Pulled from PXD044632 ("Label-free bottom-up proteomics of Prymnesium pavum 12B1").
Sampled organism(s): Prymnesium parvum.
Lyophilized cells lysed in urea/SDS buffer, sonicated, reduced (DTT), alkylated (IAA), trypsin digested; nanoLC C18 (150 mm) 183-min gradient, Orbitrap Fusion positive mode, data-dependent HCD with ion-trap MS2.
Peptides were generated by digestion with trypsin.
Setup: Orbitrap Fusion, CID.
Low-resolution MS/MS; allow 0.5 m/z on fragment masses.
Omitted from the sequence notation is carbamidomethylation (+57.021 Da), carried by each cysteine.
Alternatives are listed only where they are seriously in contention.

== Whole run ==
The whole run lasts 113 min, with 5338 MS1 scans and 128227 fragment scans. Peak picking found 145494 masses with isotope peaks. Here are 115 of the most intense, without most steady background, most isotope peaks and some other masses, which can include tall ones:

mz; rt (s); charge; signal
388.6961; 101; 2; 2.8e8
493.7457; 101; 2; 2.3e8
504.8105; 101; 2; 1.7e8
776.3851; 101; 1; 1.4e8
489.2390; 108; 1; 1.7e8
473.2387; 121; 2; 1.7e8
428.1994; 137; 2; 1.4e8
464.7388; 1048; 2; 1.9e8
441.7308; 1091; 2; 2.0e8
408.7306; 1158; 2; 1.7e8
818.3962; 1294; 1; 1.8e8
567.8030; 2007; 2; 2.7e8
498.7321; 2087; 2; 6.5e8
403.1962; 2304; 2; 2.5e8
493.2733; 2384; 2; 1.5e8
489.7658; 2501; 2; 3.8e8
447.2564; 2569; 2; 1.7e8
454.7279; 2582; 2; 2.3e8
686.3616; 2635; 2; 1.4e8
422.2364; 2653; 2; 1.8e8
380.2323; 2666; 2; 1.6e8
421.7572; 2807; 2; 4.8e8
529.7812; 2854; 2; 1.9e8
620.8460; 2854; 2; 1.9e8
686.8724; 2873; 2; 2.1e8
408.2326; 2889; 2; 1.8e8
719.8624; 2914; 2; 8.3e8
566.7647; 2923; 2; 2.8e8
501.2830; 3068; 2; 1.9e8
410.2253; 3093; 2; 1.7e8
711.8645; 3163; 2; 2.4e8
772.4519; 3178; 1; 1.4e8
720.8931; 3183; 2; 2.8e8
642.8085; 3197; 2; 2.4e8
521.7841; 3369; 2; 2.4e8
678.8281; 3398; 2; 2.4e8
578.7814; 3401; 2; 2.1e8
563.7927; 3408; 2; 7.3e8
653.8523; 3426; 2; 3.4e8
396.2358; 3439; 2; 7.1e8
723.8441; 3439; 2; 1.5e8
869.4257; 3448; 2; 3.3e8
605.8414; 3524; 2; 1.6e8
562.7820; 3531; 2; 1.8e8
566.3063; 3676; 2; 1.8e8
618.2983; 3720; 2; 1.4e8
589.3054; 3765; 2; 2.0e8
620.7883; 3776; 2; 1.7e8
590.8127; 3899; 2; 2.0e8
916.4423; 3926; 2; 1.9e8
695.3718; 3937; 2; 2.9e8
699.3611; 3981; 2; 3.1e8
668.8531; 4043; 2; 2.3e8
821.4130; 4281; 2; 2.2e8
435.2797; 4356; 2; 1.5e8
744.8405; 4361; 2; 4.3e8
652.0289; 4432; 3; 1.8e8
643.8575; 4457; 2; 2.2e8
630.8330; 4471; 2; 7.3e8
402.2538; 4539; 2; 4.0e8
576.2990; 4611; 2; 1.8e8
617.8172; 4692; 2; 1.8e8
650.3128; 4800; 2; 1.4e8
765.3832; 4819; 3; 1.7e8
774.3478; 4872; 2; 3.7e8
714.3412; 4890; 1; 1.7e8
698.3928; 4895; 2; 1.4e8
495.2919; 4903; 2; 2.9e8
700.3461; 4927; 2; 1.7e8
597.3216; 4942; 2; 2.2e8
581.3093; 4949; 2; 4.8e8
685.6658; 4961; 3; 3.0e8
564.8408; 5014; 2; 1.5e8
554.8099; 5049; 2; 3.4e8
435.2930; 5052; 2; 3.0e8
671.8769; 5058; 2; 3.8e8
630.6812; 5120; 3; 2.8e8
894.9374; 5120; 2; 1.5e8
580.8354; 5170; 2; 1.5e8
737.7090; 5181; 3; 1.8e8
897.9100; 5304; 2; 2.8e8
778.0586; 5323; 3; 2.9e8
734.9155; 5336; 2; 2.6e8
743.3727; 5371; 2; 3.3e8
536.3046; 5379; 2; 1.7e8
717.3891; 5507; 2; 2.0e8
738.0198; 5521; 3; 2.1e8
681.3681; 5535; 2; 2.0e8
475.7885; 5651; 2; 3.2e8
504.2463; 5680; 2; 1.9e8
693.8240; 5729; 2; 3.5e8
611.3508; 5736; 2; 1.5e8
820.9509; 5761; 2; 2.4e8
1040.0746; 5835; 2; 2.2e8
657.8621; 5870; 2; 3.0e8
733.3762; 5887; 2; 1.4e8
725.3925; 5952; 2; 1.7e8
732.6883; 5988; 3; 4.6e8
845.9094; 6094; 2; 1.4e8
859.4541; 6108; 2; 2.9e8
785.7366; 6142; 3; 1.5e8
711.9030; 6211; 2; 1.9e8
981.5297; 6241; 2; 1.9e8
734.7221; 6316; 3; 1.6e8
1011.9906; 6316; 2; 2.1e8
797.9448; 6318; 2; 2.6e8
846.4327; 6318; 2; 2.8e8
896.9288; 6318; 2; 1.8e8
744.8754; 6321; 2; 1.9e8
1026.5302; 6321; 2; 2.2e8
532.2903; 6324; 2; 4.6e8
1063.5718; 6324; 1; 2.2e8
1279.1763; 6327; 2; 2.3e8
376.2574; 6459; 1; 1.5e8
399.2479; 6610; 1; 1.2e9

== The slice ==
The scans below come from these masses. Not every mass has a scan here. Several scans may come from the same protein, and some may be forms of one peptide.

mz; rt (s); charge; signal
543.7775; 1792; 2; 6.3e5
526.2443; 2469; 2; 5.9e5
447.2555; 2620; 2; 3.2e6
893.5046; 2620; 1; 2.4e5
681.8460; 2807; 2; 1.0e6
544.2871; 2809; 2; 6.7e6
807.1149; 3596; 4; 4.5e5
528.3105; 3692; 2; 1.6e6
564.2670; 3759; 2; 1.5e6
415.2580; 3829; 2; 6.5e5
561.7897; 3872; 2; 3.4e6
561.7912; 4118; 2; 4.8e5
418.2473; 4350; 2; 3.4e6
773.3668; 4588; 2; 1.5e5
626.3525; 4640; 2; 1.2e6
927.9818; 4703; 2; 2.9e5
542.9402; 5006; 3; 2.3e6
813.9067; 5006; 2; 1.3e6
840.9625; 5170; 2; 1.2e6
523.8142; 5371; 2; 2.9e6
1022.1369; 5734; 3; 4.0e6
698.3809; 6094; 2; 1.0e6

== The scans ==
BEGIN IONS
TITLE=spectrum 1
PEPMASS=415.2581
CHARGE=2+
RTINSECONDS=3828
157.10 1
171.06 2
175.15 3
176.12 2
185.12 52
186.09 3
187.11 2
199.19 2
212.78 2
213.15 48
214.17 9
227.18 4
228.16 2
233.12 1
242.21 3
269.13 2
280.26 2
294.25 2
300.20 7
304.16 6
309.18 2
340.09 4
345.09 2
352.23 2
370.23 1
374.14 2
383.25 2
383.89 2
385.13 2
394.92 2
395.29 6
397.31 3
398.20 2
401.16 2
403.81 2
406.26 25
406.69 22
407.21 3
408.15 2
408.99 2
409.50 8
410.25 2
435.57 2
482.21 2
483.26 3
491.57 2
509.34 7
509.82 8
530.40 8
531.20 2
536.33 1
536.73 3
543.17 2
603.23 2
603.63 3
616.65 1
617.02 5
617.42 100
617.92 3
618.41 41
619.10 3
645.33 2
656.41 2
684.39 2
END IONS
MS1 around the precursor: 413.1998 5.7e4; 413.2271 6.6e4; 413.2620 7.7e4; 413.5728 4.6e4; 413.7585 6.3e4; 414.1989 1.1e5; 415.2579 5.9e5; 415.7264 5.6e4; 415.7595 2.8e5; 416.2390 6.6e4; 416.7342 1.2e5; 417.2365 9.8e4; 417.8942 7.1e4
Matches: {"LVSLLER": "leaning"}
Annotated peaks: y5 617.42, a2 185.12, b2 213.15, p-H2O²⁺ 406.26, y4 530.40, b3 300.20, b4-H2O 395.29, y2 304.16, y1 175.15, y4+i 531.20

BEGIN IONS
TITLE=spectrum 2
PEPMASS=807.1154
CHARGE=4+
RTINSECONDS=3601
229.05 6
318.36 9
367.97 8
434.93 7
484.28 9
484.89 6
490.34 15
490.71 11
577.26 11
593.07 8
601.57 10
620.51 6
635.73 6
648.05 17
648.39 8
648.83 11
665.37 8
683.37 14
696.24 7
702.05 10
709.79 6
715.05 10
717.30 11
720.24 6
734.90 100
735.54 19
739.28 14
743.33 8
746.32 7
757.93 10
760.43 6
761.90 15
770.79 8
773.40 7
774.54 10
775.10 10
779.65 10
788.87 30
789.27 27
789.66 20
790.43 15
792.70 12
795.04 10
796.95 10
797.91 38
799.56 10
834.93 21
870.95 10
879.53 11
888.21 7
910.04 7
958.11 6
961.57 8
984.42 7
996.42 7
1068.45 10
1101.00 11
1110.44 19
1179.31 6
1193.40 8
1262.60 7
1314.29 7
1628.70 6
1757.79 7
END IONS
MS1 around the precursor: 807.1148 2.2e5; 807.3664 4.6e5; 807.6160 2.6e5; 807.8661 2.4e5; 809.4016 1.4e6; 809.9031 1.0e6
Matches: no confident match

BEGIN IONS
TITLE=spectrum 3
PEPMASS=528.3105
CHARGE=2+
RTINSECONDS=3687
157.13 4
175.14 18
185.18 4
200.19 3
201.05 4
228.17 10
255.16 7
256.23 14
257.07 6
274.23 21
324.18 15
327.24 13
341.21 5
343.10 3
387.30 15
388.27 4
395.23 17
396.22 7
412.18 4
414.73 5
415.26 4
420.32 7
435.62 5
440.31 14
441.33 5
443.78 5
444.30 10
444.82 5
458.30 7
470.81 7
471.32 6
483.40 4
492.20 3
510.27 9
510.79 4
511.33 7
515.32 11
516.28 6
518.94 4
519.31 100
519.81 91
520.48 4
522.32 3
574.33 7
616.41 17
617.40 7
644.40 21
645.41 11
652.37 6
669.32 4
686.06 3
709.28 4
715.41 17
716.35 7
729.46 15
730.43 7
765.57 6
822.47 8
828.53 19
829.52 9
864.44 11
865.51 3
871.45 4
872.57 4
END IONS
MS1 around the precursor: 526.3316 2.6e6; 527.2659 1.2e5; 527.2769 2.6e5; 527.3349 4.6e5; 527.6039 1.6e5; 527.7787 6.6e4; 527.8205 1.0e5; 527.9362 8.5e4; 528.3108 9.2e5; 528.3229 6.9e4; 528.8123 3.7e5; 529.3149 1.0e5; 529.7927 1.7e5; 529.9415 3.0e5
Matches: {"SPAALSAAIVR": "fairly confident"}
Annotated peaks: p-H2O²⁺ 519.31, y2 274.23, y1 175.14, y6 616.41, y3 387.30, y7 729.46, b5 440.31, b3 or y2-H2O 256.23, b4 327.24, a3 228.17, y4 458.30, y6+i 617.40, y7+i 730.43, b2 185.18, y3+i 388.27, b8 669.32

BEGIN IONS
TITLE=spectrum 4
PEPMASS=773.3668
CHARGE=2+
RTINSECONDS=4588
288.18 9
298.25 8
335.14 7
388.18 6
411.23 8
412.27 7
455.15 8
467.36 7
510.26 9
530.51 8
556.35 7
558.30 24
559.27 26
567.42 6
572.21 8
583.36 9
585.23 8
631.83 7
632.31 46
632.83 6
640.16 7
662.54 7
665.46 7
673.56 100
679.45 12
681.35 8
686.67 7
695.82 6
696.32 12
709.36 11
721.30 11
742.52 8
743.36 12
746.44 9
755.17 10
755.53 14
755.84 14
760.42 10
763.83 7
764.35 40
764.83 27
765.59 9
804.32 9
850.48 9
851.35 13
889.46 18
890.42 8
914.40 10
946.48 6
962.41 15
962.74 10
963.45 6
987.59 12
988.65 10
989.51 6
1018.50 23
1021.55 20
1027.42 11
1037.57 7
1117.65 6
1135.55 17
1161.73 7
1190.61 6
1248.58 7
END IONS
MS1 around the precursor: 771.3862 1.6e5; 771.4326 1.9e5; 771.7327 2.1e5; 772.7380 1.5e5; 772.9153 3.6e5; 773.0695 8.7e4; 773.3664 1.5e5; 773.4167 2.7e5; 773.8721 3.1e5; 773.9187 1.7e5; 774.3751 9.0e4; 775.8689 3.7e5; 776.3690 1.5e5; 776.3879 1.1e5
Matches: {"EAPMVEEQPFNVR": "confident"}
Annotated peaks: y11²⁺ 673.56, y5 632.31, p-H2O²⁺ 764.35, y9²⁺ 559.27, y8 1018.50, y7 889.46, y6-NH3 743.36, y6 760.42, b8 914.40, b5-H2O 510.26, b4-H2O 411.23, y7+i 890.42, b3 298.25, y10 1248.58, y3 388.18, y9 1117.65

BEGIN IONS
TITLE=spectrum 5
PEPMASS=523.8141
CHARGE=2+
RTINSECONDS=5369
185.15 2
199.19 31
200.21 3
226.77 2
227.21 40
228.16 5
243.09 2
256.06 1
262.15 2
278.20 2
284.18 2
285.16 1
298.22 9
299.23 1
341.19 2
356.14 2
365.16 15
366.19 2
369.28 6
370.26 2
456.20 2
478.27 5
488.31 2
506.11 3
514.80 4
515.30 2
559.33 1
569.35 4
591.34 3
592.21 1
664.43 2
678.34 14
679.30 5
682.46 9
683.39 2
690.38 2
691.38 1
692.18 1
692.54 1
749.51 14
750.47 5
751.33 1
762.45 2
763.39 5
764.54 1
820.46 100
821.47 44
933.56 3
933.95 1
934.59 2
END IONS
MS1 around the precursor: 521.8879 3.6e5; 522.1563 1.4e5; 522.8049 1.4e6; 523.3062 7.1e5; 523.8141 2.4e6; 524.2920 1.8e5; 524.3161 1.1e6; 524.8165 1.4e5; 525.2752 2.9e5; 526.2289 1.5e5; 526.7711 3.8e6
Matches: {"ILAASLLSMK": "confident"}
Annotated peaks: y8 820.46, y8+i 821.47, b2 227.21, a2 199.19, y3 365.16, y6 678.34, y7 749.51, b3 298.22, b7 682.46, b4 369.28, y4 478.27, y6+i 679.30, y7+i 750.47, p-H2O²⁺ 514.80, b6 569.35, y9 933.56, y5 591.34, a4 341.19, y2 278.20, b7+i 683.39, y3+i 366.19, b4+i 370.26, y5+i 592.21

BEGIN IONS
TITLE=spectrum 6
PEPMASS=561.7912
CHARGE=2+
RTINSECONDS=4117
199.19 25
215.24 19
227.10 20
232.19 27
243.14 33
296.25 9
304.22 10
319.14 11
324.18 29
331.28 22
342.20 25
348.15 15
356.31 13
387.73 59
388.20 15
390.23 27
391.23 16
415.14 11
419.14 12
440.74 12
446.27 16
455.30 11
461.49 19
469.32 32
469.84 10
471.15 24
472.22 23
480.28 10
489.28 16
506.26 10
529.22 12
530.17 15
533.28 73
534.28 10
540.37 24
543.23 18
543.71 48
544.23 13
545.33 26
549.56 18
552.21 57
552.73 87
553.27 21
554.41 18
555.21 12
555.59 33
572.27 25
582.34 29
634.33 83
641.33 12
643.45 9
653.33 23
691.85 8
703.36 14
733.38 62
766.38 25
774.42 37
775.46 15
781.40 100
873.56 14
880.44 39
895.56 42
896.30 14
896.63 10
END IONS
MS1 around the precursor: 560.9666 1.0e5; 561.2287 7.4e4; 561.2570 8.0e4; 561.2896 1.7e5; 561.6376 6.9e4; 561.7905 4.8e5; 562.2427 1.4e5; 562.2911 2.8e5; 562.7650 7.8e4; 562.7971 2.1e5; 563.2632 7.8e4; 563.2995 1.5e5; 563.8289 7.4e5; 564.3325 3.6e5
Matches: {"ELVFTSDVGR": "confident"}
Annotated peaks: y7 781.40, p-H2O²⁺ 552.73, y6 634.33, y5 533.28, y8 880.44, b7-H2O 774.42, b2 243.14, b3-H2O 324.18, y2 232.19, b5-H2O 572.27, b3 342.20, y3 331.28, a2 215.24, b4 489.28, y4 446.27, b7-H2O+i 775.46, y8²⁺ 440.74, y5+i 534.28

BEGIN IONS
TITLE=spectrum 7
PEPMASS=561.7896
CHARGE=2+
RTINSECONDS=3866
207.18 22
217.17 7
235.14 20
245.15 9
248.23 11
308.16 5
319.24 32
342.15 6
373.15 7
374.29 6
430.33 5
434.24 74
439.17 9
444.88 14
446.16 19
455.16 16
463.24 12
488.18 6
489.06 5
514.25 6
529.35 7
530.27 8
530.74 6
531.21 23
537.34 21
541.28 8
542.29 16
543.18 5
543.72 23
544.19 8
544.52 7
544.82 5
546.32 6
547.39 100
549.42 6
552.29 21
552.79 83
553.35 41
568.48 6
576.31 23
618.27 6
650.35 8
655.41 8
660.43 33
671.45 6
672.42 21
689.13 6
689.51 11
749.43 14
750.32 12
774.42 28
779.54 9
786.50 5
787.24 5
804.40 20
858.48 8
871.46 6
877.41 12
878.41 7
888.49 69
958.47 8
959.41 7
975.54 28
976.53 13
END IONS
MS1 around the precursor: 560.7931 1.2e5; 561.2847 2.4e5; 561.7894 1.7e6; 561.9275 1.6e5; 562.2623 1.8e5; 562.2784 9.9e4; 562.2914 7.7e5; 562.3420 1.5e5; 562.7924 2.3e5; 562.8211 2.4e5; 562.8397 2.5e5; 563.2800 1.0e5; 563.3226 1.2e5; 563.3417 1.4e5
Matches: {"FSNNLLDATK": "confident"}
Annotated peaks: y5 547.39, p-H2O²⁺ 552.79, y4 434.24, y8 888.49, y6 660.43, y3 319.24, y9 975.54, y7 774.42, b5 576.31, a2 207.18, b6-NH3 672.42, b2 235.14, b7 804.40, b4-NH3 446.16, y8²⁺ 444.88, b9 976.53, b4 463.24, b6 689.51, y2 248.23, b8-NH3 858.48, y5-NH3 530.27, b2-H2O 217.17, y5-H2O 529.35, b6-H2O 671.45, y8-NH3 871.46, b7-H2O 786.50

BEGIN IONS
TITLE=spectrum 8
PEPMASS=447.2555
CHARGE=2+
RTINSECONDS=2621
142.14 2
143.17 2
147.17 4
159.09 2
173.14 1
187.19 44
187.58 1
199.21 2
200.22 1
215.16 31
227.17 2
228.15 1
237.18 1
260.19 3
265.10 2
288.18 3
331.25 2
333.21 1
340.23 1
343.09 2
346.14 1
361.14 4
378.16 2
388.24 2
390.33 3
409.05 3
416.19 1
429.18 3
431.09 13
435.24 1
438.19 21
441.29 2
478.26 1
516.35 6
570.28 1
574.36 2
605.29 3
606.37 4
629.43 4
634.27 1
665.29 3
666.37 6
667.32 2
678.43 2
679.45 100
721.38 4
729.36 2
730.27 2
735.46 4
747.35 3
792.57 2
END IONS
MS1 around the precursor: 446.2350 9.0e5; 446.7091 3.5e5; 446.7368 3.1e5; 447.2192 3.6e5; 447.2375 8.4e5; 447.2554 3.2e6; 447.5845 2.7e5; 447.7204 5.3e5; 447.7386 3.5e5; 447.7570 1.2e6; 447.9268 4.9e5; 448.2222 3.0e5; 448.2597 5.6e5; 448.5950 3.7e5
Matches: {"TIYGAGLAK": "confident"}
Annotated peaks: y7 679.45, a2 187.19, b2 215.16, p-H2O²⁺ 438.19, y6 516.35, y1 147.17, b8 747.35, b3 378.16, y5-H2O 441.29, b8-H2O 729.36, y8 792.57, y3 331.25

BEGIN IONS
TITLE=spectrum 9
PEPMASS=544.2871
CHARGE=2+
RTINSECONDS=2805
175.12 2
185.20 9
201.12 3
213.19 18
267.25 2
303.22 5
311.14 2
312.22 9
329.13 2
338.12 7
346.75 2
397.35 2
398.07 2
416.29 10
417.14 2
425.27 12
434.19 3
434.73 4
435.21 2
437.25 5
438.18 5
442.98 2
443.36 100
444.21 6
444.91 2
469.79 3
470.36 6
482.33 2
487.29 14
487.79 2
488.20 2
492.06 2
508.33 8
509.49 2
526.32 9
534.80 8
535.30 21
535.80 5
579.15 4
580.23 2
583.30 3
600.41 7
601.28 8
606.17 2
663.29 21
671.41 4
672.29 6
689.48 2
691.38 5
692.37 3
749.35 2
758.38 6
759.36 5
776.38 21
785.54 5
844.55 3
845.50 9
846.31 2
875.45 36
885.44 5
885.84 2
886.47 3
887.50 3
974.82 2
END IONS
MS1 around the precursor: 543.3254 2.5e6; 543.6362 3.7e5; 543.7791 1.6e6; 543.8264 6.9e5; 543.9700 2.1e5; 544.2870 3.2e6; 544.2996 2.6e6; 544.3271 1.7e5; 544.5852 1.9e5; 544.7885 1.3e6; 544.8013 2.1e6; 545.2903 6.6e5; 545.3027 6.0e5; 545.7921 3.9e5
Matches: {"LSQSYAVYR with an M+1 precursor": "fairly confident"}
Annotated peaks: y7²⁺ 443.36, y8²⁺ 487.29, b4 416.29, b3-NH3 312.22, y4 508.33, p-H2O²⁺ 534.80, y2 338.12, y6 758.38, y3 437.25, y5 671.41, b5 579.15, b2 201.12, b3 329.13, y4+i 509.49, b4+i 417.14, b7 749.35, b5+i 580.23, y1 175.12

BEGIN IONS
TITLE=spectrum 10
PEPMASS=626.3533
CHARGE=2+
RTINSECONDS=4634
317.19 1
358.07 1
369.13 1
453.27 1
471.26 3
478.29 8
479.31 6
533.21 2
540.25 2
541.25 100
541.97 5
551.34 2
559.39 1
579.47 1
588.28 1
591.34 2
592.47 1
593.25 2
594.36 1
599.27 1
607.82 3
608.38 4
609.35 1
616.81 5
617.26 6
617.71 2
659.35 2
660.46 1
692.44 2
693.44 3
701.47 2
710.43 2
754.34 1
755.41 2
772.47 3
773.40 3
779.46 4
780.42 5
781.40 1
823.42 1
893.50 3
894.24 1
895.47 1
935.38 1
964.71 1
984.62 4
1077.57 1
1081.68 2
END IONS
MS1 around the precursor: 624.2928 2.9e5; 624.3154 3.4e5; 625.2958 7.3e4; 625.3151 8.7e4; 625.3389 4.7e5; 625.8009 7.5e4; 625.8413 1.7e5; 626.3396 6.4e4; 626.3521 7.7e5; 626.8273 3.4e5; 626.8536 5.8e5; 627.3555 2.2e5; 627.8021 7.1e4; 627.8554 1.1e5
Matches: {"GLPPSVLEAAAAR": "confident"}
Annotated peaks: y11²⁺ 541.25, y10 984.62, b6 551.34, y11 1081.68

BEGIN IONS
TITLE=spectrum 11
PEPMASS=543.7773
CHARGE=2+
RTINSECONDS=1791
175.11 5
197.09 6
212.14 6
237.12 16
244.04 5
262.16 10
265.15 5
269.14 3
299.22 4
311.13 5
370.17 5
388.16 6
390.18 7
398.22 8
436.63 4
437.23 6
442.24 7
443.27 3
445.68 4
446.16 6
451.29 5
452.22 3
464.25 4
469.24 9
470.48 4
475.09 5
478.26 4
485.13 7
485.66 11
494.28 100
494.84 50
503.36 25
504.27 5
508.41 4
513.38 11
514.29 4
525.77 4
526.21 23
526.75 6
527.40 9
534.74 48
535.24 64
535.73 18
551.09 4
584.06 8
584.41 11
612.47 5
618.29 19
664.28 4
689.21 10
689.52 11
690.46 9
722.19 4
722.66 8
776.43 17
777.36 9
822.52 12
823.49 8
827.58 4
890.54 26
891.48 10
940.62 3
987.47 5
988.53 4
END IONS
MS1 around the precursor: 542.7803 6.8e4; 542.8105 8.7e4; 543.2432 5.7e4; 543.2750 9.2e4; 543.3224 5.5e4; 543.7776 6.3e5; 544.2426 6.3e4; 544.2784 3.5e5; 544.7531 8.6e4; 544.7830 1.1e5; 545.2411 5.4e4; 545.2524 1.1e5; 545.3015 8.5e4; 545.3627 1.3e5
Matches: {"VPNSADLQSR": "confident"}
Annotated peaks: y9²⁺ 494.28, p-H2O²⁺ 534.74, y8 890.54, y4 503.36, y5 618.29, y7 776.43, b6 584.41, y6 689.52, y8+i 891.48, y2 262.16, b5 469.24, y7+i 777.36, b4 398.22, y3 390.18, b2 197.09, a4 370.17, b5-H2O 451.29, y9 987.47, b3 311.13, y1 175.11, y4+i 504.27, y9+i 988.53

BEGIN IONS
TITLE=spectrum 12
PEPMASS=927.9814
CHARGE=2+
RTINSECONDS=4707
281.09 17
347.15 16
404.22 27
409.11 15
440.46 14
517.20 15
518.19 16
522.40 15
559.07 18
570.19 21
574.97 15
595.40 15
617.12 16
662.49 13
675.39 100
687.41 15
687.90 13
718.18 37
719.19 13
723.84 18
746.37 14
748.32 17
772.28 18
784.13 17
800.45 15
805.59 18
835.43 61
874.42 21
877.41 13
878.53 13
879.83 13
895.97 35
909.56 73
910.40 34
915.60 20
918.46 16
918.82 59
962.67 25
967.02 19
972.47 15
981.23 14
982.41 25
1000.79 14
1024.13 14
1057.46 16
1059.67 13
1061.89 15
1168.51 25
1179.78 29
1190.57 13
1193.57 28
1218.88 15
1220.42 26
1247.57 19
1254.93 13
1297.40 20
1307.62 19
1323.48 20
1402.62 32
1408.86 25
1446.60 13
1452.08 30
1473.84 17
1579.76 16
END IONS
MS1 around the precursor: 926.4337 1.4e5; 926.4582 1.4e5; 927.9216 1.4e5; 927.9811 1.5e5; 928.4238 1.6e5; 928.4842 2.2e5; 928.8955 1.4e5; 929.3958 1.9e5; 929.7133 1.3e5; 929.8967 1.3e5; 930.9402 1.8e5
Matches: {"GQPVAGGSNESLAAVIQTR": "fairly confident"}
Annotated peaks: y17²⁺ 835.43, p-H2O²⁺ 918.82, y14 1402.62, y3 404.22, b13 1168.51, y15 1473.84, b17 1579.76, y6 687.41, y4 517.20

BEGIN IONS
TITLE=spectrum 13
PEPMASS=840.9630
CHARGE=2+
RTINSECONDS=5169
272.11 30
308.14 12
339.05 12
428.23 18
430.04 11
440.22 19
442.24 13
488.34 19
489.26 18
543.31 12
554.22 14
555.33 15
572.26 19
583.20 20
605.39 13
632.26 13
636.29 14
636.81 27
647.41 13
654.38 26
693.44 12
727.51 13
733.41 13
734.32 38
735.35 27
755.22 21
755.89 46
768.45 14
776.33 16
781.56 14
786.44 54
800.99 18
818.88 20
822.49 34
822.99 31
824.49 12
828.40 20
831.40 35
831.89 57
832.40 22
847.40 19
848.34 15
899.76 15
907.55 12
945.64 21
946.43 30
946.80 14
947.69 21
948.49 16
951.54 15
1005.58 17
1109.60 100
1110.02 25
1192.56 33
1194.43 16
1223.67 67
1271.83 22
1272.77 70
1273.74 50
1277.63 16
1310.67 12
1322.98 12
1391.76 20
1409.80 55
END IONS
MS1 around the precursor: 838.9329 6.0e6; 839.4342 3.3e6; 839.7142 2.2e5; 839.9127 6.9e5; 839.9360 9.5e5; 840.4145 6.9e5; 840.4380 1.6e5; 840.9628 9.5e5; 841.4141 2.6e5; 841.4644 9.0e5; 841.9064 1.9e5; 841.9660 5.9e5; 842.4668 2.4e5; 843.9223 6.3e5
Matches: {"VATSVNPLLDQTGLPR": "confident"}
Annotated peaks: y10 1109.60, y11 1223.67, p-H2O²⁺ 831.89, y13 1409.80, y7 786.44, y14²⁺ 755.89, y2 or b3 272.11, y6-NH3 654.38, b14-H2O or y13-H2O 1391.76, b5-H2O 440.22, b6 572.26, b6-NH3 or y10²⁺ 555.33, b6-H2O 554.22, y7-H2O 768.45, y4 442.24, y5 543.31

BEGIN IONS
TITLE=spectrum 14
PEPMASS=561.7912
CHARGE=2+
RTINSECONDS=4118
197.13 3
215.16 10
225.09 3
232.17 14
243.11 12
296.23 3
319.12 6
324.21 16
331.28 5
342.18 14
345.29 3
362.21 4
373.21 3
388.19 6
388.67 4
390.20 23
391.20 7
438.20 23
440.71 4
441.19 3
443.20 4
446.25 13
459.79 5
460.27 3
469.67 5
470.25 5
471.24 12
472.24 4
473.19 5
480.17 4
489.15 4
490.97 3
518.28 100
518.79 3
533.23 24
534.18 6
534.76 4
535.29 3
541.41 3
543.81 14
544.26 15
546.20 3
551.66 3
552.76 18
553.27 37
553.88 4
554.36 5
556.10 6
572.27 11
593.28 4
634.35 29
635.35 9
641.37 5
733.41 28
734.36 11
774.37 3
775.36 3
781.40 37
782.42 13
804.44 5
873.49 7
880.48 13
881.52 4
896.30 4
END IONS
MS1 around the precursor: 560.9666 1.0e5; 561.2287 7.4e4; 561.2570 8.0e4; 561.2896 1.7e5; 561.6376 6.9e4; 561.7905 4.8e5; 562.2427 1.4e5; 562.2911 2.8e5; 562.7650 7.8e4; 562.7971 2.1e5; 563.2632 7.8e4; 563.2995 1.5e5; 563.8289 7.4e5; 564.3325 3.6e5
The same precursor as scan 6 and at about the same time. The peaks in common include that scan's y2, y3, y4, y5, y6, y7, y8 and y8²⁺.
Matches: {"ELVFTSDVGR": "confident"}
Annotated peaks: p-H2O²⁺ 553.27, y7 781.40, y6 634.35, y5 533.23, b3-H2O 324.21, b3 342.18, y2 232.17, y4 446.25, y8 880.48, y7+i 782.42, b2 243.11, b4-H2O 471.24, b5-H2O 572.27, a2 or y2-NH3 215.16, y6+i 635.35, b8-H2O 873.49, y5+i 534.18, y3 331.28, y8+i 881.52, y8²⁺ 440.71, b4-H2O+i 472.24, b7-H2O 774.37, b2-H2O 225.09

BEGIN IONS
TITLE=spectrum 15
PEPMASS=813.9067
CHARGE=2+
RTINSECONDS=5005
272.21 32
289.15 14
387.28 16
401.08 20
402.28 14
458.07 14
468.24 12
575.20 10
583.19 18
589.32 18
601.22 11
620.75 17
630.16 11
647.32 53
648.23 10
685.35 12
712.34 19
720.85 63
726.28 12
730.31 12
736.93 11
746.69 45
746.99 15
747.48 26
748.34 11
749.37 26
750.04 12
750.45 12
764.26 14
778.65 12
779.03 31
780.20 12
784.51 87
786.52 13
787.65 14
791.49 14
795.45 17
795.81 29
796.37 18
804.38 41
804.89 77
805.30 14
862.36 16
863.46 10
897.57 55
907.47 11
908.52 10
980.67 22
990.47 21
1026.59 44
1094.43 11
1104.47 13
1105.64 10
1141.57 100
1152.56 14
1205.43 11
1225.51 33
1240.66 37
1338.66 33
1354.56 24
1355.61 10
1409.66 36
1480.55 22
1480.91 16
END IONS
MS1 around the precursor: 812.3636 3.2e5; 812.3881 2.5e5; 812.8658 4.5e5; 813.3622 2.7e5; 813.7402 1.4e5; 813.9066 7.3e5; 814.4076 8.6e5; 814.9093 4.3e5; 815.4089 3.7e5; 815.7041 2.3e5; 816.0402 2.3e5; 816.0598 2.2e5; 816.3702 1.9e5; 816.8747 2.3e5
Matches: {"SVAEVDELHNMLAAK": "confident"}
Annotated peaks: y10 1141.57, y7 784.51, p-H2O²⁺ 804.89, y13²⁺ 720.85, y8 897.57, y6 647.32, y9 1026.59, y11 1240.66, b13 1409.66, b11 1225.51, b12 1338.66, y3-NH3 272.21, b9 980.67, b14 1480.55, b7-H2O 712.34, b6-H2O 583.19, y11²⁺ 620.75, b4 387.28, y3 289.15, y12²⁺ 685.35, b7 730.31, b5-H2O 468.24, b6 601.22, b10 1094.43, y6+i 648.23

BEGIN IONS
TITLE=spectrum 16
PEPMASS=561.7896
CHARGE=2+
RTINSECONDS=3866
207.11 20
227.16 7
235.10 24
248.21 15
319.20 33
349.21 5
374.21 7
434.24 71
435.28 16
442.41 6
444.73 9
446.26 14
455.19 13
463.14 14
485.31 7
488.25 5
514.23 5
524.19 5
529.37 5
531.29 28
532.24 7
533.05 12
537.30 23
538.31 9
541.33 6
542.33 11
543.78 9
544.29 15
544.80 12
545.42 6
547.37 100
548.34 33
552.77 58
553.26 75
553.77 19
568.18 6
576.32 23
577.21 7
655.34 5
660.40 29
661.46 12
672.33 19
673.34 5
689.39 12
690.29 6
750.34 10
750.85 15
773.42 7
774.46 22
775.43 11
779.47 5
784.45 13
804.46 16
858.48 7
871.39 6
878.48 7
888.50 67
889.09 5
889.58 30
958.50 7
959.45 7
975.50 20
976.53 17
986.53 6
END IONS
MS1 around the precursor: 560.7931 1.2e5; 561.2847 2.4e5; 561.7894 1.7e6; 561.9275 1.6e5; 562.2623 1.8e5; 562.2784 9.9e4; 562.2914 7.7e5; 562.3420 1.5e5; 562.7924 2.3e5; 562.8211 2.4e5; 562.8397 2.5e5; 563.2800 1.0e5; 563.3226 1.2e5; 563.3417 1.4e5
Same precursor as scan 7 and at about the same time. Recurring here: that scan's y3, y4, y5, y6, y7, y8, y8²⁺ and y9.
Matches: {"FSNNLLDATK": "confident"}
Annotated peaks: y5 547.37, p-H2O²⁺ 553.26, y4 434.24, y8 888.50, y5+i 548.34, y3 319.20, y6 660.40, b2 235.10, b5 576.32, y7 774.46, a2 207.11, y9 975.50, b6-NH3 672.33, b7 804.46, y4+i 435.28, y2 248.21, b4 463.14, b4-NH3 446.26, b6 689.39, y6+i 661.46, y7+i 775.43, y8²⁺ 444.73, b5+i 577.21, b8-NH3 858.48, b6+i 690.29, y8-NH3 871.39, y9²⁺ 488.25, b3 349.21, y5-H2O 529.37, b6-NH3+i 673.34

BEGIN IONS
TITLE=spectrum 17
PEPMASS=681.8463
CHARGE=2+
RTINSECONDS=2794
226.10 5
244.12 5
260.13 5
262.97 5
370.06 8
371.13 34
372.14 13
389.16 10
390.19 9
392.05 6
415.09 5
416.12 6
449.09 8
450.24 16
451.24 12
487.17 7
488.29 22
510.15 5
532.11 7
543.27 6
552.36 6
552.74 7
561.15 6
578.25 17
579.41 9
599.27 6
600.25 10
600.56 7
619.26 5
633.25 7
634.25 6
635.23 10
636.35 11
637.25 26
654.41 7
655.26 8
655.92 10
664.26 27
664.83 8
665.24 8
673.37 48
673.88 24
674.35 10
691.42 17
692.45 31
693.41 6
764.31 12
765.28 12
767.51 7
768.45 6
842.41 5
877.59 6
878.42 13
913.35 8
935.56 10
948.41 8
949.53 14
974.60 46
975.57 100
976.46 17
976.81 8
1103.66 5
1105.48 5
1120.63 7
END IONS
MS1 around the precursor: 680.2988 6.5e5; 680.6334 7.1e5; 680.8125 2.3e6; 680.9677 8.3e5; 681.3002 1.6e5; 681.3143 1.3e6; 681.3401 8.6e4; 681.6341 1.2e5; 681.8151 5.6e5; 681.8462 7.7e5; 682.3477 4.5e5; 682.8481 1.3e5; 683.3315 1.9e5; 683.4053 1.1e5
Matches: {"EMQPSVIQTTTK": "fairly confident"}
Annotated peaks: y9 974.60, b3-H2O 371.13, y6 691.42, y5 578.25, y4 450.24, b3 389.16, b8 913.35, b6-NH3 655.26, b7-H2O 767.51, b6-H2O 654.41, y8 877.59, b2-NH3 244.12

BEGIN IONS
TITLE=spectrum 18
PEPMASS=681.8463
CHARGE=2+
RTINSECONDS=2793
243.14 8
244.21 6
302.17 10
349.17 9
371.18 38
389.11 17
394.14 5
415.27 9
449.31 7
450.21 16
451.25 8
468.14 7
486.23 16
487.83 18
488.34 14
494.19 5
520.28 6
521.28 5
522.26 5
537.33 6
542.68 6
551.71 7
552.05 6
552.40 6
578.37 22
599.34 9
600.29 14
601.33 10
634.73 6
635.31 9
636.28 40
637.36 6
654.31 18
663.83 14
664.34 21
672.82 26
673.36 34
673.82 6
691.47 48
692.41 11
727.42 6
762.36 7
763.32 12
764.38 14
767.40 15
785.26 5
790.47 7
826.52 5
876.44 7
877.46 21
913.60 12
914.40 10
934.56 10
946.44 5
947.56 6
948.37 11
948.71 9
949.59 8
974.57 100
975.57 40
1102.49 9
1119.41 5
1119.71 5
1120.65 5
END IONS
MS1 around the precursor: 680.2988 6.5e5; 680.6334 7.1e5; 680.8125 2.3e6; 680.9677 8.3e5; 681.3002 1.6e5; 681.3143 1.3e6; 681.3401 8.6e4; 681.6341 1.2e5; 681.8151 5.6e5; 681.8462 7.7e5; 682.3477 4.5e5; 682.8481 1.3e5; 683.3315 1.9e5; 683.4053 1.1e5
The same precursor as scan 17 and at about the same time. Recurring here: that scan's b3, b8, y4, y5, y6, y8 and y9.
Matches: {"EMQPSVIQTTTK": "confident"}
Annotated peaks: y9 974.57, y6 691.47, y9+i 975.57, b3-H2O 371.18, p-H2O²⁺ 672.82, y5 578.37, y8 877.46, y9²⁺ 487.83, b6-H2O 654.31, b3 389.11, y4 450.21, b4 486.23, b7-H2O 767.40, b8 913.60, y6+i 692.41, y10 1102.49, y3 349.17, b2-H2O 243.14, y7 790.47, b4-H2O 468.14, y10²⁺ 552.05, b7 785.26

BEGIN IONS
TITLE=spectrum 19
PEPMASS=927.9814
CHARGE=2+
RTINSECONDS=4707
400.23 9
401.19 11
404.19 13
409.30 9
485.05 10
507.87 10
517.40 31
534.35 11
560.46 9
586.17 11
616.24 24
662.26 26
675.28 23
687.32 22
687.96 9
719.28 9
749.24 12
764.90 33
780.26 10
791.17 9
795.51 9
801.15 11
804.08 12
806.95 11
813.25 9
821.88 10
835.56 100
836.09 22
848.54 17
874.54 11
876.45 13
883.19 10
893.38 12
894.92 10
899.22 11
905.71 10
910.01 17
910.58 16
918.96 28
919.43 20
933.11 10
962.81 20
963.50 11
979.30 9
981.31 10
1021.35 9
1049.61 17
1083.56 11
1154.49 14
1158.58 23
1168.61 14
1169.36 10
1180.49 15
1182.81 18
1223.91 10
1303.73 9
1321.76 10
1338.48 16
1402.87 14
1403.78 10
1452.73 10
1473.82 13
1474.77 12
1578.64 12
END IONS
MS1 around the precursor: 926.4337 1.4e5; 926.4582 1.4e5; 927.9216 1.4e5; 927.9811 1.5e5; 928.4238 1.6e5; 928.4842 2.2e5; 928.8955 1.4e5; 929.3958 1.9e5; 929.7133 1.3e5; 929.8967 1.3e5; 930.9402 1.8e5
The same precursor as scan 12 and at about the same time. The peaks in common include scan 12's b13, y3, y4, y6, y14, y15 and y17²⁺.
Matches: {"GQPVAGGSNESLAAVIQTR": "fairly confident"}
Annotated peaks: y17²⁺ 835.56, y4 517.40, p-H2O²⁺ 918.96, y5 616.24, y6 687.32, b15 1338.48, y14 1402.87, b13 1168.61, y3 404.19, y15 1473.82, y15+i 1474.77, y14+i 1403.78

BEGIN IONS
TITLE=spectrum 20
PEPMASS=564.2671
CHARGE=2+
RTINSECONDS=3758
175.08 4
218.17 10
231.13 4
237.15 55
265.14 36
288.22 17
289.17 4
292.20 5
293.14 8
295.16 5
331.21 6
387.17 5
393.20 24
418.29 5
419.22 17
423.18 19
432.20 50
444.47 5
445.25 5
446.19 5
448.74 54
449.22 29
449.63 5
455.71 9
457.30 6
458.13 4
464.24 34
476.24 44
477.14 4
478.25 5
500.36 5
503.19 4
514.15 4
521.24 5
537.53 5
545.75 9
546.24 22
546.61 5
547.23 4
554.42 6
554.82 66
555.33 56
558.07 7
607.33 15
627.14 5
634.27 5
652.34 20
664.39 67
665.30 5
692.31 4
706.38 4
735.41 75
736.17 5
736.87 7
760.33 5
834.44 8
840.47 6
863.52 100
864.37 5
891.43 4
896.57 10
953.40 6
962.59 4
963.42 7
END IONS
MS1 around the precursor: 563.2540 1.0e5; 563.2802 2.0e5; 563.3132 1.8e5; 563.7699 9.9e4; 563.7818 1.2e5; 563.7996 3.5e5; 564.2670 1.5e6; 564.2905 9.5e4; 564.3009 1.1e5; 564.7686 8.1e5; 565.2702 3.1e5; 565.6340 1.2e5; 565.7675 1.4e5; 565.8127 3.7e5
Matches: {"TYQAGMGMLR": "confident"}
Annotated peaks: y8 863.52, y7 735.41, y6 664.39, p-H2O²⁺ 554.82, a2 237.15, y8²⁺ 432.20, y4 476.24, b2 265.14, b4 464.24, b3 393.20, b6 652.34, y2 288.22, y3 419.22, y5 607.33, b8 840.47, b9 953.40, b6-H2O 634.27, y8+i 864.37, y6+i 665.30, b5 521.24, b5-H2O 503.19, b7-NH3 692.31, y1 175.08, y4+i 477.14

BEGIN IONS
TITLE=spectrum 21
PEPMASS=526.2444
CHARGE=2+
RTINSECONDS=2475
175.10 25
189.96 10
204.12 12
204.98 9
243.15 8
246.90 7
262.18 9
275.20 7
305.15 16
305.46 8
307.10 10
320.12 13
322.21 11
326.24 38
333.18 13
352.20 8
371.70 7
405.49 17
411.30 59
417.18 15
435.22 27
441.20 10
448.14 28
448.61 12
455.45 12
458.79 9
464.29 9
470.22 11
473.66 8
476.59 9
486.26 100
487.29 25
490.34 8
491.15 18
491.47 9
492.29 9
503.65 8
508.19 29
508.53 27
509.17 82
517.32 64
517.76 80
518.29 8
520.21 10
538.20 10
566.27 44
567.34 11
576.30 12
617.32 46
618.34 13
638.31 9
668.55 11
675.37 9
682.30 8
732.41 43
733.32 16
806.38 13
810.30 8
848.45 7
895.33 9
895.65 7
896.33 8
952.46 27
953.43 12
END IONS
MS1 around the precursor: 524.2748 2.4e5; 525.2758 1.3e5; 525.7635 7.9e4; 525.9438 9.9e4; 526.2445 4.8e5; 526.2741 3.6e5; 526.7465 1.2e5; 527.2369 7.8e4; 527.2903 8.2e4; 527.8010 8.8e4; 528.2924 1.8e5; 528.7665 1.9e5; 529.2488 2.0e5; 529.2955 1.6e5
Matches: {"VGYDMPGQGK": "confident"}
Annotated peaks: y5 486.26, p-H2O²⁺ 517.32, y6 617.32, b5 566.27, y7 732.41, b4 435.22, y9 952.46, y5+i 487.29, y7+i 733.32, b4-H2O 417.18, b3 320.12, y6+i 618.34, y9+i 953.43, y2 204.12, b5+i 567.34, y8 895.33, b8 848.45

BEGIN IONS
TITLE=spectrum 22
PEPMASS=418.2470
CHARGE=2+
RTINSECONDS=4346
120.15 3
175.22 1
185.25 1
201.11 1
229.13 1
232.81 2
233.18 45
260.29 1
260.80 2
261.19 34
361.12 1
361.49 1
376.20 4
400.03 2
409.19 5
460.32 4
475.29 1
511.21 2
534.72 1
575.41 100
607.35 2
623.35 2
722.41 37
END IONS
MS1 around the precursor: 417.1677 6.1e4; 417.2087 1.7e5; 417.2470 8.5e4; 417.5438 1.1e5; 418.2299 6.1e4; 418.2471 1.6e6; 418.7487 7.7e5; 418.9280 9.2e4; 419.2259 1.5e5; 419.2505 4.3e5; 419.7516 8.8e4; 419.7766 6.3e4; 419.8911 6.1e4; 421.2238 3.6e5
Matches: {"IFDVTIK": "confident"}
Annotated peaks: y5 575.41, a2 233.18, y6 722.41, b2 261.19, p-H2O²⁺ 409.19, y4 460.32, b3 376.20, F immonium 120.15, b4 475.29

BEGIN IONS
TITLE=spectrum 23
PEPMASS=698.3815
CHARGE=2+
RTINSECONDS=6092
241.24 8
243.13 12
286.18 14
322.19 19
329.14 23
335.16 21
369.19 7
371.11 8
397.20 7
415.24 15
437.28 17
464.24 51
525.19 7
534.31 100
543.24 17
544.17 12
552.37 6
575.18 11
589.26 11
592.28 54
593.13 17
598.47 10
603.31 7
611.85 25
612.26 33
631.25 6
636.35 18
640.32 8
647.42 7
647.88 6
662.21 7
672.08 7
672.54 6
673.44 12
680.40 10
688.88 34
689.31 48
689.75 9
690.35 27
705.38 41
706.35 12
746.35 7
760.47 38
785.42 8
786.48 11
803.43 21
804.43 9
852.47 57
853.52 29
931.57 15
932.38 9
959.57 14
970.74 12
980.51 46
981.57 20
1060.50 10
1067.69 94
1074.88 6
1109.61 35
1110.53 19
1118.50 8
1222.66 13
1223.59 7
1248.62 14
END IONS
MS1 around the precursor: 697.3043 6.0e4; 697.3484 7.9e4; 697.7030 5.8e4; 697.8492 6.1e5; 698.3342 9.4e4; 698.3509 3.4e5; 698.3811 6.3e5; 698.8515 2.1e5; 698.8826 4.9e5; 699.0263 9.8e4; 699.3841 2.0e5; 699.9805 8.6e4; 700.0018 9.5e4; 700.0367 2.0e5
Matches: {"AEQPPLPLIDFR": "confident"}
Annotated peaks: y9²⁺ 534.31, y9 1067.69, p-H2O²⁺ 689.31, y6 760.47, b3 329.14, y2 322.19, b6 636.35, y3 437.28, a9 931.57, b9 959.57, y10²⁺ 598.47

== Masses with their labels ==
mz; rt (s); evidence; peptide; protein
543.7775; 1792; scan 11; VPNSADLQSR; ubiquitinyl hydrolase 1 (A0AB34J6H3)
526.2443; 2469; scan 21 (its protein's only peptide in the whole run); VGYDMPGQGK; Uncharacterized protein (A0AB34J007) (rests on one peptide)
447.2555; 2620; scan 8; TIYGAGLAK; oligopeptidase A (A0AB34JI59)
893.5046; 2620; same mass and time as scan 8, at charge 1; TIYGAGLAK; oligopeptidase A (A0AB34JI59)
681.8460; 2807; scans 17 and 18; EMQPSVIQTTTK; oligopeptidase A (A0AB34JI59)
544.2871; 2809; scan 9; LSQSYAVYR with an M+1 precursor; oligopeptidase A (A0AB34JI59)
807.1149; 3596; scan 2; unassigned; -
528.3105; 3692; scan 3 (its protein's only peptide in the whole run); SPAALSAAIVR; Gamma-glutamyltransferase (A0AB34IIN1) (rests on one peptide)
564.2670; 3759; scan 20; TYQAGMGMLR; oligopeptidase A (A0AB34JI59)
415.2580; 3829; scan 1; LVSLLER (uncertain); ubiquitinyl hydrolase 1 (A0AB34J6H3), if the peptide is right
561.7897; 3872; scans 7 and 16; FSNNLLDATK; oligopeptidase A (A0AB34JI59)
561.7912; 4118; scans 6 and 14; ELVFTSDVGR; ubiquitinyl hydrolase 1 (A0AB34J6H3)
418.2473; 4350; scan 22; IFDVTIK; oligopeptidase A (A0AB34JI59)
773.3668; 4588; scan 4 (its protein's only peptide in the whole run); EAPMVEEQPFNVR; Exostosin GT47 domain-containing protein (A0AB34J6V5) (rests on one peptide)
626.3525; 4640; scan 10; GLPPSVLEAAAAR; oligopeptidase A (A0AB34JI59)
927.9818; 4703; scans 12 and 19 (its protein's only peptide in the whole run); GQPVAGGSNESLAAVIQTR; ubiquitinyl hydrolase 1 (A0AB34IAB1) (rests on one peptide)
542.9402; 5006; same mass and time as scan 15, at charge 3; SVAEVDELHNMLAAK; oligopeptidase A (A0AB34JI59)
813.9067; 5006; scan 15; SVAEVDELHNMLAAK; oligopeptidase A (A0AB34JI59)
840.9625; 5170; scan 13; VATSVNPLLDQTGLPR; oligopeptidase A (A0AB34JI59)
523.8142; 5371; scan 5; ILAASLLSMK; oligopeptidase A (A0AB34JI59)
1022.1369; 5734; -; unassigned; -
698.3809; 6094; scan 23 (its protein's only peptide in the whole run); AEQPPLPLIDFR; Alpha-L-arabinofuranosidase B catalytic domain-containing protein (A0AB34K366) (rests on one peptide)

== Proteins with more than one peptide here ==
- Scans 5, 7, 8, 9, 10, 13, 15, 16, 17, 18, 20 and 22: 10 peptides of oligopeptidase A (AB1Y20_021400, A0AB34JI59). These scans cover residues 42-57, 137-157, 176-185, 213-222, 236-248, 335-349, 419-425, 560-568 and 589-598 of its 734 residues.
- Scans 6, 11 and 14: 2 peptides of ubiquitinyl hydrolase 1 (AB1Y20_005685, A0AB34J6H3). These scans cover residues 1375-1384 and 2141-2150 of its 4619 residues. Scan 1 may belong here too.